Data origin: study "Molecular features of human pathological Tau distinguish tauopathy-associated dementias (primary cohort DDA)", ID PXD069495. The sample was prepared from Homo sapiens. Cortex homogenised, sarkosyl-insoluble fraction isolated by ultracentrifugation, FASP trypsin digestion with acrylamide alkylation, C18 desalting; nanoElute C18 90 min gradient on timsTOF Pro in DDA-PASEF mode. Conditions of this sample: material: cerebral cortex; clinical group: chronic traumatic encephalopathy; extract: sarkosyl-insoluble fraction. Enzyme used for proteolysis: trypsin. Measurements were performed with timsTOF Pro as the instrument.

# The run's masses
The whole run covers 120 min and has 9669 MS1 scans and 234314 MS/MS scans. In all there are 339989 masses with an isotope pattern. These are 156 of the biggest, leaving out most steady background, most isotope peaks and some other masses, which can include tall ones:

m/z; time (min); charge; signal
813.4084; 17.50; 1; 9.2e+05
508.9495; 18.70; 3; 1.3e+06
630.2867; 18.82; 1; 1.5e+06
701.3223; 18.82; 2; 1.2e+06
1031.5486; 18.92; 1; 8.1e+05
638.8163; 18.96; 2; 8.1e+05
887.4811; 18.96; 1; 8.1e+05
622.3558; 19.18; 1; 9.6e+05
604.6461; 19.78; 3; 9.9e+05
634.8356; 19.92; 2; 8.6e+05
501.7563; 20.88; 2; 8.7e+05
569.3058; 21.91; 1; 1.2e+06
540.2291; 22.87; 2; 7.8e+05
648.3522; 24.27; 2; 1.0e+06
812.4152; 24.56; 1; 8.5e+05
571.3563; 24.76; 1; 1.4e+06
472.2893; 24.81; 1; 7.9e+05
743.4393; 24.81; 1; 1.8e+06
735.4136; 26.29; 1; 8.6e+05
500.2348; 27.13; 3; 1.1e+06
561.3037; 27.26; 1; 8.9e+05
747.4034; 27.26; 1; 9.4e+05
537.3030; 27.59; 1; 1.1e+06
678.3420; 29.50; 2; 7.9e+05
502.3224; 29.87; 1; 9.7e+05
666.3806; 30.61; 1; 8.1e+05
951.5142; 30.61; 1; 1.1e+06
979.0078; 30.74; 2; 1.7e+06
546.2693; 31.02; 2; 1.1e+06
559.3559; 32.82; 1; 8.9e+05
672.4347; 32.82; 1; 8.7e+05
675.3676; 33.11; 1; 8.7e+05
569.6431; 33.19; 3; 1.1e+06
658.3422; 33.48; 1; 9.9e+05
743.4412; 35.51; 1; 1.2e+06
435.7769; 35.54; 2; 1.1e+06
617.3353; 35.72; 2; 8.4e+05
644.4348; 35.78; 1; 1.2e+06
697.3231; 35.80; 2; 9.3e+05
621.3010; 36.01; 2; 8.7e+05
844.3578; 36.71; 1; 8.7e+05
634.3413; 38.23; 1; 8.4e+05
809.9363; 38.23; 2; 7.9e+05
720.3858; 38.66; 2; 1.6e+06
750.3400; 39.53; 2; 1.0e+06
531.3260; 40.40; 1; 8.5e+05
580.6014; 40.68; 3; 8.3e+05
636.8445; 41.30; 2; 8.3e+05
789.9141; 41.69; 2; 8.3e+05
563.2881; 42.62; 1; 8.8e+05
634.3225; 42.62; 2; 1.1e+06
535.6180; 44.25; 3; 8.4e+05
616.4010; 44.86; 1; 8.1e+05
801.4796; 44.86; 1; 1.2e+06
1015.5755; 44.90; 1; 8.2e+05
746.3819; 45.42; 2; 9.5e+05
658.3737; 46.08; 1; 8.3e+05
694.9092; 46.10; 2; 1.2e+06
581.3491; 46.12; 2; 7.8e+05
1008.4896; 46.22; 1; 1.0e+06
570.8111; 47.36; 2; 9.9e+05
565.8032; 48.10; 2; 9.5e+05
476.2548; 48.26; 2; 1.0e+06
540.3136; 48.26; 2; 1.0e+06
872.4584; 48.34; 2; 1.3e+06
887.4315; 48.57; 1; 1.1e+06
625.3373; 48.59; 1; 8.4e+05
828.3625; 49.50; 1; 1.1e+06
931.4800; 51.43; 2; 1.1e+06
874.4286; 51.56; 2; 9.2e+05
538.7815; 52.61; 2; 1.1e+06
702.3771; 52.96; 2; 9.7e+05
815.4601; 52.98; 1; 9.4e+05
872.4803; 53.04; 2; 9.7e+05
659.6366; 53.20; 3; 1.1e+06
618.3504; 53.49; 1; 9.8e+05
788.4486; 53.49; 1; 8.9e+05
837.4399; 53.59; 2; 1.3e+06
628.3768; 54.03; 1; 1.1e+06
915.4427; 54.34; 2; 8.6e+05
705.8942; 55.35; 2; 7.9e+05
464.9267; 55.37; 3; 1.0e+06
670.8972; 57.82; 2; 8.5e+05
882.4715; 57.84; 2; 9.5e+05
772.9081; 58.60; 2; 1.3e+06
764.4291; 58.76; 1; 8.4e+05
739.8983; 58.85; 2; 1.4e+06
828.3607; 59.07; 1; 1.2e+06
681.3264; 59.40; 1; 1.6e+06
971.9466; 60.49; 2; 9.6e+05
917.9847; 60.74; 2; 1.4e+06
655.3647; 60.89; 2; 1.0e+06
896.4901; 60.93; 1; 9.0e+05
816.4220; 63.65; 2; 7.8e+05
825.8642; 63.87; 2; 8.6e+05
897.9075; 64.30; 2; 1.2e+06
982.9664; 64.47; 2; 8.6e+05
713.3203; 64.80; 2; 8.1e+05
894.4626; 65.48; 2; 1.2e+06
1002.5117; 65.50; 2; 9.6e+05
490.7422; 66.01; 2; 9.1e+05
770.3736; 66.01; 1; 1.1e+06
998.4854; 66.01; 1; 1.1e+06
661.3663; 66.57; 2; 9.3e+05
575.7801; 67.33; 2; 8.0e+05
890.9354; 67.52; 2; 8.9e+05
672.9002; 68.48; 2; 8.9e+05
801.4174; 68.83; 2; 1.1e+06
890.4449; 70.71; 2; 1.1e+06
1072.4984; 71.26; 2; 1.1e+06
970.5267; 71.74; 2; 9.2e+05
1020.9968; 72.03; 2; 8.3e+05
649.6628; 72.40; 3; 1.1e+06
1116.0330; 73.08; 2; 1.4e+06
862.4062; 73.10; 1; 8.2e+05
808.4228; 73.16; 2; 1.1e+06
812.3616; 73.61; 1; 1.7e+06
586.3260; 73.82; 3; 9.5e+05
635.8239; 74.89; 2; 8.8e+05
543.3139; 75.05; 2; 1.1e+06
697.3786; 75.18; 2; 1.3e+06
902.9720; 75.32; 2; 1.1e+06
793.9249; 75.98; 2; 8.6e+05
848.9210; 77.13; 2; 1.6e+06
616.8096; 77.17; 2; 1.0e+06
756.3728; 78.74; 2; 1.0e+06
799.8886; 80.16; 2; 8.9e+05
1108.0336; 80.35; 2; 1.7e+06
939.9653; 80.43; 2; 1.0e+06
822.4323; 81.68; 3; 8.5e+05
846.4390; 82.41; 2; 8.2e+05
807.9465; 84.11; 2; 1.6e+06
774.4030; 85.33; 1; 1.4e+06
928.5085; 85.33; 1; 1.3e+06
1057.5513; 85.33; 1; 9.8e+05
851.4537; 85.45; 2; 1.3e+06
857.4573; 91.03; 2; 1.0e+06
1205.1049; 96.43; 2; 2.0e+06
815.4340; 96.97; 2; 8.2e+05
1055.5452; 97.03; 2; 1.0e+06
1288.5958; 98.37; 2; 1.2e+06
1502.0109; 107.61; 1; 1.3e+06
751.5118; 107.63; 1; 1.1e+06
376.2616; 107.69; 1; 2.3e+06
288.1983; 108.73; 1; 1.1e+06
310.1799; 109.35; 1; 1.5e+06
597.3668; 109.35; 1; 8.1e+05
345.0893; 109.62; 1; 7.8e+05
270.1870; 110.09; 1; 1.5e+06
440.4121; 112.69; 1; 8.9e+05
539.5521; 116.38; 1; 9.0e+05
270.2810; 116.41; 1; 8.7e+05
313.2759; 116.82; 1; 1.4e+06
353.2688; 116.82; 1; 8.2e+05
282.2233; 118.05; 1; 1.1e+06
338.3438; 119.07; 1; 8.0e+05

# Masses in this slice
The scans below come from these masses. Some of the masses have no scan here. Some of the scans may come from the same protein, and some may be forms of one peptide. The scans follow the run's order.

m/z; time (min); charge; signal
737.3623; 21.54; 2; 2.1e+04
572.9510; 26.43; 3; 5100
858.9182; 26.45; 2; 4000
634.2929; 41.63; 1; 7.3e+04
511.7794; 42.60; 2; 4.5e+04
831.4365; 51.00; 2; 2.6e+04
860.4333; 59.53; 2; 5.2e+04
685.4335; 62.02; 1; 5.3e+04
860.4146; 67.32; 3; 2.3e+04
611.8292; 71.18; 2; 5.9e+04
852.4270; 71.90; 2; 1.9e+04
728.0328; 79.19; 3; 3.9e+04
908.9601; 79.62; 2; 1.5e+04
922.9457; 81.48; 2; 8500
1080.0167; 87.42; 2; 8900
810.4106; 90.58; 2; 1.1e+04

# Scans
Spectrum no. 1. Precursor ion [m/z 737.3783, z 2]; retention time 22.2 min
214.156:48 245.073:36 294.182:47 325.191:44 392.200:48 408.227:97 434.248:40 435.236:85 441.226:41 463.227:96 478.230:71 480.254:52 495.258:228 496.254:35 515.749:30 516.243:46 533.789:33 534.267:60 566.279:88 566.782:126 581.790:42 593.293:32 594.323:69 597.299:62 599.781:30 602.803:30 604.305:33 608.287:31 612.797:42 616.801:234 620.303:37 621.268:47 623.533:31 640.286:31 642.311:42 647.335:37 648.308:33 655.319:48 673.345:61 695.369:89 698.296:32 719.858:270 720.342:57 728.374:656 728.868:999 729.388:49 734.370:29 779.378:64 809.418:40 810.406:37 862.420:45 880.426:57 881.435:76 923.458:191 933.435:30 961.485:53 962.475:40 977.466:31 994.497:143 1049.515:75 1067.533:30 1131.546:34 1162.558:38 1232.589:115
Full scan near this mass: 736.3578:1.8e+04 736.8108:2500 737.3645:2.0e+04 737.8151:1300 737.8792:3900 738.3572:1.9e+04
Ions assigned: 294.182 (y2 +FK), 408.227 (y3 +N), 495.258 (y4 +S), 594.323 (y5 +V), 695.369 (y6 +T), 809.418 (y7 +N), 923.458 (y8 +N), 994.497 (y9 +A), 1131.546 (y10 +H), 566.279 (y10^2), 1232.589 (y11 +T), 616.801 (y11^2), 673.345 (y12^2 +I), 480.254 (b4), 779.378 (b7 +ANN), 880.426 (b8 +T), 478.230 (y4-17), 977.466 (y9-17), 608.287 (y11-17^2), 325.191 (b3-18), 463.227 (b4-17), 534.267 (b5-17), 647.335 (b6-18), 648.308 (b6-17), 862.420 (b8-18), 961.485 (b9-18), 962.475 (b9-17), 1049.515 (b10-17), 1162.558 (b11-18), 581.790 (b11-18^2), 655.319 (b12-18^2), 214.156 (a2), 728.374 (precursor-18^2), 728.868 (precursor-17^2)
Top candidate: QITHANNTVSNFK, probability 99%

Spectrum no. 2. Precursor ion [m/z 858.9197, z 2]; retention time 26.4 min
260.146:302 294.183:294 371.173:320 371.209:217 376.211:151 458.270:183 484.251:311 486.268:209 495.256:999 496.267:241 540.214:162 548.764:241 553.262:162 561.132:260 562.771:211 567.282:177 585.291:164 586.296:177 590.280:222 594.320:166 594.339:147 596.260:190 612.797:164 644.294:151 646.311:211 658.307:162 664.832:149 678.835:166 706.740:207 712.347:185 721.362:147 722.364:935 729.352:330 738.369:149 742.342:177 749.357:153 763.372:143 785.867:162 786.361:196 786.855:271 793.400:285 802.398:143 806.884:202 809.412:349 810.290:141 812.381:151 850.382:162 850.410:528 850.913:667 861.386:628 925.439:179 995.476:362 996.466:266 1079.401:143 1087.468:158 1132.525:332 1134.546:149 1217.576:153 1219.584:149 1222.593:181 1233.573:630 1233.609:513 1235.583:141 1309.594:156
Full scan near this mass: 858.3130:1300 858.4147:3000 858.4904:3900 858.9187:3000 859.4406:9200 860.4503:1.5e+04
Against scan 1, the neutral mass is about 243.08 Da heavier. Recurring here: scan 1's y2, y4, y5 and y7.
Ions assigned: 294.183 (y2 +FK), 495.256 (y4 +SN), 594.320 (y5 +V), 809.412 (y7 +NT), 995.476 (y9 +AN(deam)), 1132.525 (y10 +H), 1233.573 (y11 +T), 371.173 (b3 +NQQ), 484.251 (b4 +I), 585.291 (b5 +T), 722.364 (b6 +H), 793.400 (b7 +A), 1222.593 (b11), 1309.594 (b12 +S), 785.867 (b14^2 +NF), 664.832 (y12-18^2), 729.352 (y13-17^2), 567.282 (b5-18), 553.262 (b10-18^2), 646.311 (b12-18^2), 850.410 (precursor-17^2), 850.913 (precursor-17^2 M+1)
Top candidate: NQQITHAN(deam)NTVSNFK, probability 95%

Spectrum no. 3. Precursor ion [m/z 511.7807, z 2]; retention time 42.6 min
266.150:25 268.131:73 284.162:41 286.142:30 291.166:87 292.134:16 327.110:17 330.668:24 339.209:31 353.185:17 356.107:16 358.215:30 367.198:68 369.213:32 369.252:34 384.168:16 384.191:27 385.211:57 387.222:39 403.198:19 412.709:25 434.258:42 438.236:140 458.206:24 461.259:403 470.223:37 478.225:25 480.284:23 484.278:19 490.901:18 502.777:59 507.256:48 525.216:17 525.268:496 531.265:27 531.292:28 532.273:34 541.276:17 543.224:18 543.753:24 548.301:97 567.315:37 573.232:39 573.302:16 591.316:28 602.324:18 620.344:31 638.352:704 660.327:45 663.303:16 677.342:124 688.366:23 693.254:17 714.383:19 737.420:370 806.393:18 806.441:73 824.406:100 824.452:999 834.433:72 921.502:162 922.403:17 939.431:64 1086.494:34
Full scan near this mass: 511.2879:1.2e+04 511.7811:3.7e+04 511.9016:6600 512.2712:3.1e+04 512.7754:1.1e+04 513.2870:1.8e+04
Ions assigned: 291.166 (y3 +GSK), 438.236 (y4 +F), 525.268 (y5 +S), 638.352 (y6 +I), 737.420 (y7 +V), 369.213 (y7^2), 824.452 (y8 +S), 921.502 (y9 +P), 461.259 (y9^2), 286.142 (b3 +TPS), 385.211 (b4 +V), 507.256 (y5-18), 620.344 (y6-18), 806.441 (y8-18), 268.131 (b3-18), 367.198 (b4-18), 480.284 (b5-18), 567.315 (b6-18), 714.383 (b7-18), 502.777 (precursor-18^2), 266.150 (int. PSV-18), 284.162 (int. PSV), 387.222 (int. SVIS), 484.278 (int. PSVIS)
Top candidate: TPSVISFGSK, probability 99%

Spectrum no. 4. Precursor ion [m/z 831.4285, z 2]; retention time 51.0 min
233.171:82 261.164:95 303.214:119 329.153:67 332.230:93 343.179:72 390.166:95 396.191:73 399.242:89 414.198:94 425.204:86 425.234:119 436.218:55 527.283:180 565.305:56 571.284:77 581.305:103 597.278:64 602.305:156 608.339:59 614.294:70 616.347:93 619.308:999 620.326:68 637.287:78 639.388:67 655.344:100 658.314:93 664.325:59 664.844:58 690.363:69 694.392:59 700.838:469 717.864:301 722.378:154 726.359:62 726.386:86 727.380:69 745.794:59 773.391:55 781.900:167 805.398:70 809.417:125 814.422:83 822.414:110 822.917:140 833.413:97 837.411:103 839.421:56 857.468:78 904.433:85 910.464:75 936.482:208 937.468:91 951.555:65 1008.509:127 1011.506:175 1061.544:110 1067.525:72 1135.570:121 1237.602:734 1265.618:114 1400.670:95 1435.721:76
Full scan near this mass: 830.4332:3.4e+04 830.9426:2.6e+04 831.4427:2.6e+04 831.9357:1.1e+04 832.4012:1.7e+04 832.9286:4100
Ions assigned: 332.230 (y3 +GKK), 608.339 (y5 +FE), 722.378 (y6 +N), 837.411 (y7 +D), 936.482 (y8 +V), 1135.570 (y10 +QA), 717.864 (y13^2 +GLE), 781.900 (y14^2 +Q), 527.283 (b5), 655.344 (b6 +Q), 726.386 (b7 +A), 773.391 (y14-17^2), 822.414 (precursor-18^2), 822.917 (precursor-17^2), 414.198 (int. QAVD)
Top candidate: VQGLEQAVDNFEGKK, probability 99%

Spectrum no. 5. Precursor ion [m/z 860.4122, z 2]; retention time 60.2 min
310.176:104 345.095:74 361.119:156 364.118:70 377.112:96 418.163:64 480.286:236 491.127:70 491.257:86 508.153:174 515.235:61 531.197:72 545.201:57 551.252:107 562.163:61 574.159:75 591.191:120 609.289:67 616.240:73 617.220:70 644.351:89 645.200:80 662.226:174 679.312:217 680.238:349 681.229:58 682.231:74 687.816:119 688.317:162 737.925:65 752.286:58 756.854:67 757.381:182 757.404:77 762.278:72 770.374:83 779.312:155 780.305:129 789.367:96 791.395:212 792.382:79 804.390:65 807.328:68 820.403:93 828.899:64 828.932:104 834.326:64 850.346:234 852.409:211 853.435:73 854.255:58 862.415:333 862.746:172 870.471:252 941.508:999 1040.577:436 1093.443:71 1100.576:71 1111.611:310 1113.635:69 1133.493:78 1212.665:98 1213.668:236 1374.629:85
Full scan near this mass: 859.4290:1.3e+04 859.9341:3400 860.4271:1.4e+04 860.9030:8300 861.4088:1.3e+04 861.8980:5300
Ions assigned: 310.176 (y2 +YK), 480.286 (y4 +GI), 757.381 (y6 +NY), 870.471 (y7 +L), 941.508 (y8 +A), 1040.577 (y9 +V), 1111.611 (y10 +A), 1212.665 (y11 +T), 361.119 (b3 +MND), 508.153 (b4 +M(ox)), 680.238 (b6 +TA), 779.312 (b7 +V), 850.346 (b8 +A), 853.435 (y7-17), 491.127 (b4-17), 545.201 (b5-64), 591.191 (b5-18), 616.240 (b6-64), 662.226 (b6-18), 762.278 (b7-17), 364.118 (int. DM(ox)T), 377.112 (int. NDM(ox))
Top candidate: MNDM(ox)TAVALNYGIYK, probability 70%; alternatively M(ox)NDMTAVALNYGIYK, probability 30%

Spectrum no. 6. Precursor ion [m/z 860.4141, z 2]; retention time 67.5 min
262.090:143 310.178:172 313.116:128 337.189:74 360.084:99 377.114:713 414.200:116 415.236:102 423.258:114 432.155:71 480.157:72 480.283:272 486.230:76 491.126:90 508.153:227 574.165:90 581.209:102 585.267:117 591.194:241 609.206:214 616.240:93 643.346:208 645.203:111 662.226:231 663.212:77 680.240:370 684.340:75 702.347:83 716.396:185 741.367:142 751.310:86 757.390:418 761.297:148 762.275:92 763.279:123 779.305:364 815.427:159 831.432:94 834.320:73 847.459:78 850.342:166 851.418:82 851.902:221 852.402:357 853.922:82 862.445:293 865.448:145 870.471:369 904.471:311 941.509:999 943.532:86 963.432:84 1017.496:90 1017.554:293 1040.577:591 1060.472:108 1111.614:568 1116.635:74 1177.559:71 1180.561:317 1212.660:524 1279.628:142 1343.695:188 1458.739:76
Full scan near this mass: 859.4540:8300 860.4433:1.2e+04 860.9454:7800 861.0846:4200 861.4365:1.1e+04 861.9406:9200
Ions assigned: 310.178 (y2 +YK), 423.258 (y3 +I), 480.283 (y4 +G), 643.346 (y5 +Y), 757.390 (y6 +N), 870.471 (y7 +L), 941.509 (y8 +A), 1040.577 (y9 +V), 1111.614 (y10 +A), 1212.660 (y11 +T), 1343.695 (y12 +M), 1458.739 (y13 +D), 262.090 (b2 +M(ox)N), 377.114 (b3 +D), 508.153 (b4 +M), 609.206 (b5 +T), 680.240 (b6 +A), 779.305 (b7 +V), 850.342 (b8 +A), 963.432 (b9 +L), 313.116 (b3-64), 360.084 (b3-17), 491.126 (b4-17), 591.194 (b5-18), 616.240 (b6-64), 662.226 (b6-18), 663.212 (b6-17), 761.297 (b7-18), 762.275 (b7-17), 480.157 (a4), 581.209 (a5), 751.310 (a7), 851.902 (precursor-17^2), 852.402 (precursor-17^2 M+1)
Top candidate: M(ox)NDMTAVALNYGIYK, probability 99%

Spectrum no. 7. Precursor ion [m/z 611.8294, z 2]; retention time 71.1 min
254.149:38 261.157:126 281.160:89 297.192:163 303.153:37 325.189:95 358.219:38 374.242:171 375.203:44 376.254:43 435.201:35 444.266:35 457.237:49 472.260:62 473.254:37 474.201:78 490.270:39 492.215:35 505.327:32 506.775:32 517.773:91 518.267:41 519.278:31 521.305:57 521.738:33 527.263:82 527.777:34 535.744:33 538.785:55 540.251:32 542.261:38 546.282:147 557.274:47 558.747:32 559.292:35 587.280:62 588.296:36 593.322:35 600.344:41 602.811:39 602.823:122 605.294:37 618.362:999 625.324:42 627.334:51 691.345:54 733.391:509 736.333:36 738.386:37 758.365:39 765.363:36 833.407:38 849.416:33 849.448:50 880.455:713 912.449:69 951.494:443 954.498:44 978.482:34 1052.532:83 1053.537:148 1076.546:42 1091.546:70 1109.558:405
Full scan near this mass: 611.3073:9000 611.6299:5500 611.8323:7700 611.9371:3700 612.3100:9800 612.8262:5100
Ions assigned: 261.157 (y3 +GGK), 374.242 (y4 +L), 521.305 (y5 +F), 618.362 (y6 +P), 733.391 (y7 +D), 880.455 (y8 +F), 951.494 (y9 +A), 1052.532 (y10 +T), 1109.558 (y11 +G), 490.270 (b5), 605.294 (b6 +D), 849.416 (b8 +PF), 1076.546 (b11 +LGG), 517.773 (y10-18^2), 518.267 (y10-17^2), 1091.546 (y11-18), 546.282 (y11-18^2), 254.149 (b3-18), 325.189 (b4-18), 472.260 (b5-18), 587.280 (b6-18), 602.823 (precursor-18^2), 375.203 (int. FLGG)
Top candidate: LGTAFDPFLGGK, probability 99%

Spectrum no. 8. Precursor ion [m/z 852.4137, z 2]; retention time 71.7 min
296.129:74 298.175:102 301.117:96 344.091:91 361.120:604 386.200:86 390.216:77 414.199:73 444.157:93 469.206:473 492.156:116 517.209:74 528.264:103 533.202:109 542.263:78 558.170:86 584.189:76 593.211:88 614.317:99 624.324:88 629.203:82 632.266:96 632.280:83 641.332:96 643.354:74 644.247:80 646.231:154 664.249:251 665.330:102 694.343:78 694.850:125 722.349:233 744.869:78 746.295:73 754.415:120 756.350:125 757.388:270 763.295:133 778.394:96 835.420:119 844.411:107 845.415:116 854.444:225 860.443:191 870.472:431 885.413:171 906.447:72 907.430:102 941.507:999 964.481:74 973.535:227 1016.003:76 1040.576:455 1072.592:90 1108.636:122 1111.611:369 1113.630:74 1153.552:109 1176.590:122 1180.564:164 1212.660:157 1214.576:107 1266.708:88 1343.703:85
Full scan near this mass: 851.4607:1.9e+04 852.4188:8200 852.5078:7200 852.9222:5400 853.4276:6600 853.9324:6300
Against scan 6, this peptide measures about 16.00 Da lighter. Recurring here: scan 6's y5, y6, y7, y8, y9, y10, y11 and y12. Moved by the same mass: that scan's b3 to 361.120, b4 to 492.156, b5 to 593.211, b6 to 664.249.
Ions assigned: 643.354 (y5), 757.388 (y6 +N), 870.472 (y7 +L), 941.507 (y8 +A), 1040.576 (y9 +V), 1111.611 (y10 +A), 1212.660 (y11 +T), 1343.703 (y12 +M), 361.120 (b3 +MND), 492.156 (b4 +M), 593.211 (b5 +T), 664.249 (b6 +A), 344.091 (b3-17), 646.231 (b6-18), 746.295 (b7-17)
Top candidate: MNDMTAVALNYGIYK, probability 99%

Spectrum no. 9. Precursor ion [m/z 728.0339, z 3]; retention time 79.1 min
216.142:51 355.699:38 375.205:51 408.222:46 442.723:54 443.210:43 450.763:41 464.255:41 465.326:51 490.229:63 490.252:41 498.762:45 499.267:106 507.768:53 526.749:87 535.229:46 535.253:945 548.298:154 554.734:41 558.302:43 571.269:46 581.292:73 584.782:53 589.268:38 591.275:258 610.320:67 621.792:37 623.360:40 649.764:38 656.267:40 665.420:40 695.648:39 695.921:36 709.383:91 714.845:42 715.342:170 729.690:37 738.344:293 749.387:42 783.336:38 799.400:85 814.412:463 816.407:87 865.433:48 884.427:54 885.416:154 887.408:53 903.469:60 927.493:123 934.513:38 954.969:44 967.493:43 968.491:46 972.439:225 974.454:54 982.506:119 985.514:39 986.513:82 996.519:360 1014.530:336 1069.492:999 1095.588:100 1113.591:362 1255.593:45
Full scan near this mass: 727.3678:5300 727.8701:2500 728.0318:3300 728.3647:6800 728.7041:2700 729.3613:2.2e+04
Ions assigned: 375.205 (y3 +AER), 490.229 (y4 +D), 591.275 (y5 +T), 738.344 (y6 +F), 885.416 (y7 +F), 443.210 (y7^2), 972.439 (y8 +S), 1069.492 (y9 +P), 535.253 (y9^2), 584.782 (y10^2 +V), 1255.593 (y11 +S), 715.342 (b6), 814.412 (b7 +V), 927.493 (b8 +I), 464.255 (b8^2), 1014.530 (b9 +S), 507.768 (b9^2), 1113.591 (b10 +V), 996.519 (b9-18), 498.762 (b9-18^2), 1095.588 (b10-18), 548.298 (b10-18^2)
Top candidate: KPVTDC(pam)VISVPSFFTDAER, probability 99%

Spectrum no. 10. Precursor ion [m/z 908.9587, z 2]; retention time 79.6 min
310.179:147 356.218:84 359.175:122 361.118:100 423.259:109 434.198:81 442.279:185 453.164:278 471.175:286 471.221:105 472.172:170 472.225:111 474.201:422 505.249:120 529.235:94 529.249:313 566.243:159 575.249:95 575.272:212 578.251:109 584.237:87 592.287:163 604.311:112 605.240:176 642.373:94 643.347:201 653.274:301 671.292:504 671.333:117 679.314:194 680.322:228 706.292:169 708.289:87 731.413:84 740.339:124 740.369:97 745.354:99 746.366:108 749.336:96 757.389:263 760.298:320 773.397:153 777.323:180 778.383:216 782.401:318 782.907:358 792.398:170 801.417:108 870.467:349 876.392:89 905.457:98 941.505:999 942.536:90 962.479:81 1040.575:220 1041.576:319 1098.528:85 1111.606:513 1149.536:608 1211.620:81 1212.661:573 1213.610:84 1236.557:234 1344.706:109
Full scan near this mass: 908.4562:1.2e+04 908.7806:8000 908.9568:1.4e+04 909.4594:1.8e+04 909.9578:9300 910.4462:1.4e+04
Compared with scan 8, this peptide measures about 113.09 Da heavier. The peaks in common include scan 8's y5, y6, y7, y8, y9, y10 and y11. Shifted by that mass: scan 8's b3 to 474.201 (b4 here), b4 to 605.240 (b5 here), b5 to 706.292 (b6 here), b6 to 777.323 (b7 here).
Ions assigned: 310.179 (y2 +YK), 423.259 (y3 +I), 643.347 (y5 +YG), 757.389 (y6 +N), 870.467 (y7 +L), 941.505 (y8 +A), 1040.575 (y9 +V), 1111.606 (y10 +A), 1212.661 (y11 +T), 359.175 (b3 +LMN), 474.201 (b4 +D), 605.240 (b5 +M), 706.292 (b6 +T), 777.323 (b7 +A), 876.392 (b8 +V), 740.369 (y6-17), 778.383 (y14-17^2), 760.298 (b7-17), 749.336 (a7), 361.118 (int. MND)
Top candidate: LMNDMTAVALNYGIYK, probability 99%

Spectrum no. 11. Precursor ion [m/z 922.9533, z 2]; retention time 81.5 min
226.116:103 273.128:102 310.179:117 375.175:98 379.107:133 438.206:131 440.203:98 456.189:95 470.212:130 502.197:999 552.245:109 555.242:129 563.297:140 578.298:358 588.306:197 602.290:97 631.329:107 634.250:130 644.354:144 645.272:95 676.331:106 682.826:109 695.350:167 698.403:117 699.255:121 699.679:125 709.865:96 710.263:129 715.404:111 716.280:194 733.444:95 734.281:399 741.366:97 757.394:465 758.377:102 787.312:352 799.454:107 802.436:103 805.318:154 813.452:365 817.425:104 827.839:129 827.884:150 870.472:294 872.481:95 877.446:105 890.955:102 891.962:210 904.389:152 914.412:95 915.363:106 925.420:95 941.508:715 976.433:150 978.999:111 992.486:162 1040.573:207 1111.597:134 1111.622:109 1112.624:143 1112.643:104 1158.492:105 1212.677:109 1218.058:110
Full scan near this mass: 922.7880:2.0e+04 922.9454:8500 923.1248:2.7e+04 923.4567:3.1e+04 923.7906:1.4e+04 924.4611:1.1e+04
Compared with scan 10, the neutral mass is about 27.99 Da heavier. Shared peaks include scan 10's y2, y6, y7, y8, y9, y10 and y11. Shifted by that mass: that scan's b4 to 502.197, b6 to 734.281, b7 to 805.318, b8 to 904.389.
Ions assigned: 310.179 (y2 +YK), 757.394 (y6), 870.472 (y7 +L), 941.508 (y8 +A), 1040.573 (y9 +V), 1111.622 (y10 +A), 1212.677 (y11 +T), 273.128 (b2 +(fo)-LM), 502.197 (b4 +ND), 734.281 (b6 +MT), 805.318 (b7 +A), 904.389 (b8 +V), 716.280 (b6-18), 787.312 (b7-18), 1112.624 (y10 M+1)
Top candidate: (fo)-LMNDMTAVALNYGIYK, probability 90%

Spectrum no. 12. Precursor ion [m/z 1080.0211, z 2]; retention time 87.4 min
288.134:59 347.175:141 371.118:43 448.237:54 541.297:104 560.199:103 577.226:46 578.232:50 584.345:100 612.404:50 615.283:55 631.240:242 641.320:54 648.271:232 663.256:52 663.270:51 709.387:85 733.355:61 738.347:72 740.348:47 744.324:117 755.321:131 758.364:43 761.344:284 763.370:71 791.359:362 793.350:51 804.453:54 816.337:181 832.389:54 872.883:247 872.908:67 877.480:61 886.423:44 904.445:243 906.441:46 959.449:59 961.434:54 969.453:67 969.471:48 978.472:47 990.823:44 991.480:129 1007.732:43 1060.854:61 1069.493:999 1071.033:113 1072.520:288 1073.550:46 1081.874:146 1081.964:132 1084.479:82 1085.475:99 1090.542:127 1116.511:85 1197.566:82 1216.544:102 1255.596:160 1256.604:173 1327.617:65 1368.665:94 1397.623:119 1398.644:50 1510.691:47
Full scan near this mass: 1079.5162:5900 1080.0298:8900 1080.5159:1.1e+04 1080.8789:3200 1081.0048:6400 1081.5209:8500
Ions assigned: 738.347 (y6), 1069.493 (y9 +PSF), 1255.596 (y11 +SV), 1368.665 (y12 +I), 541.297 (b5), 791.359 (b7 +C(triox)V), 904.445 (b8 +I), 991.480 (b9 +S), 1090.542 (b10 +V), 886.423 (b8-18), 1072.520 (b10-18), 1256.604 (b12-18), 763.370 (a7)
Top candidate: KPVTDC(triox)VISVPSFFTDAER, probability 40%

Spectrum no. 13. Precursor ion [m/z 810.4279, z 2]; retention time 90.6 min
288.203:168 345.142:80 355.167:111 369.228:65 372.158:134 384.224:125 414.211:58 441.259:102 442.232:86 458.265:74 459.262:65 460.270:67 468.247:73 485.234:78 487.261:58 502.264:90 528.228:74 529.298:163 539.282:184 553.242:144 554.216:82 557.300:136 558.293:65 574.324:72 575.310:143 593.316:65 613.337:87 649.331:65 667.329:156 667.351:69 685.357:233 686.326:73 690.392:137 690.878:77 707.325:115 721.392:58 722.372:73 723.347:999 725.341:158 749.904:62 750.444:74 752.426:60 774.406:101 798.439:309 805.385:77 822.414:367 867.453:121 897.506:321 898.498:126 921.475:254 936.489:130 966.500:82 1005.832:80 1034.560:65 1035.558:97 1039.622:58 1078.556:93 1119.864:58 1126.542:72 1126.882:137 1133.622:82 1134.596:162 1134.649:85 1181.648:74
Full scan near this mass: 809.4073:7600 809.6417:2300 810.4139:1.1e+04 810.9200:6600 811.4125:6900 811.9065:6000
Ions assigned: 288.203 (y2 +LR), 553.242 (y4 +NC(triox)), 723.347 (y6 +GL), 822.414 (y7 +V), 468.247 (y8^2 +I), 1134.596 (y10 +AQ), 557.300 (b6), 685.357 (b7 +Q), 798.439 (b8 +I), 897.506 (b9 +V), 1181.648 (b12 +GLN), 805.385 (y7-17), 539.282 (b6-18), 667.351 (b7-18), 529.298 (a6), 384.224 (int. AAQI)
Top candidate: SVLDAAQIVGLNC(triox)LR, probability 85%

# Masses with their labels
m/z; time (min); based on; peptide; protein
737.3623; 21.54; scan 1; QITHANNTVSNFK; HSPH1
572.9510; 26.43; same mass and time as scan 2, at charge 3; NQQITHAN(deam)NTVSNFK; HSPH1
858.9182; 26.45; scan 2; NQQITHAN(deam)NTVSNFK; HSPH1
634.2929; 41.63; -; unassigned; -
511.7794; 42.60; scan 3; TPSVISFGSK; HSPH1
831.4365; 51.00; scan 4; VQGLEQAVDNFEGKK; BAG3
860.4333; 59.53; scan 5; MNDM(ox)TAVALNYGIYK (site uncertain); HSPH1
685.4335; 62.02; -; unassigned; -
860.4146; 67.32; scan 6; M(ox)NDMTAVALNYGIYK; HSPH1
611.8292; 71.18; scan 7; LGTAFDPFLGGK; HSPH1
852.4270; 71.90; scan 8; MNDMTAVALNYGIYK; HSPH1
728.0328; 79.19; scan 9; KPVTDC(pam)VISVPSFFTDAER; HSPH1
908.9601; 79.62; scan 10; LMNDMTAVALNYGIYK; HSPH1
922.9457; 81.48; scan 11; (fo)-LMNDMTAVALNYGIYK; HSPH1
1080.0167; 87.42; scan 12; KPVTDC(triox)VISVPSFFTDAER (only a guess); HSPH1, if the peptide is right
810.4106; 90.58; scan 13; SVLDAAQIVGLNC(triox)LR; HSPH1

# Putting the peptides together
- Scans 1, 2, 3, 5, 6, 7, 8, 9, 10, 11 and 13: 8 peptides of Heat shock protein 105 kDa (HSPH1, Q92598). These scans cover residues 35-44, 54-68, 135-153, 155-185 and 223-234 of its 858 residues. Scan 12 may belong here too.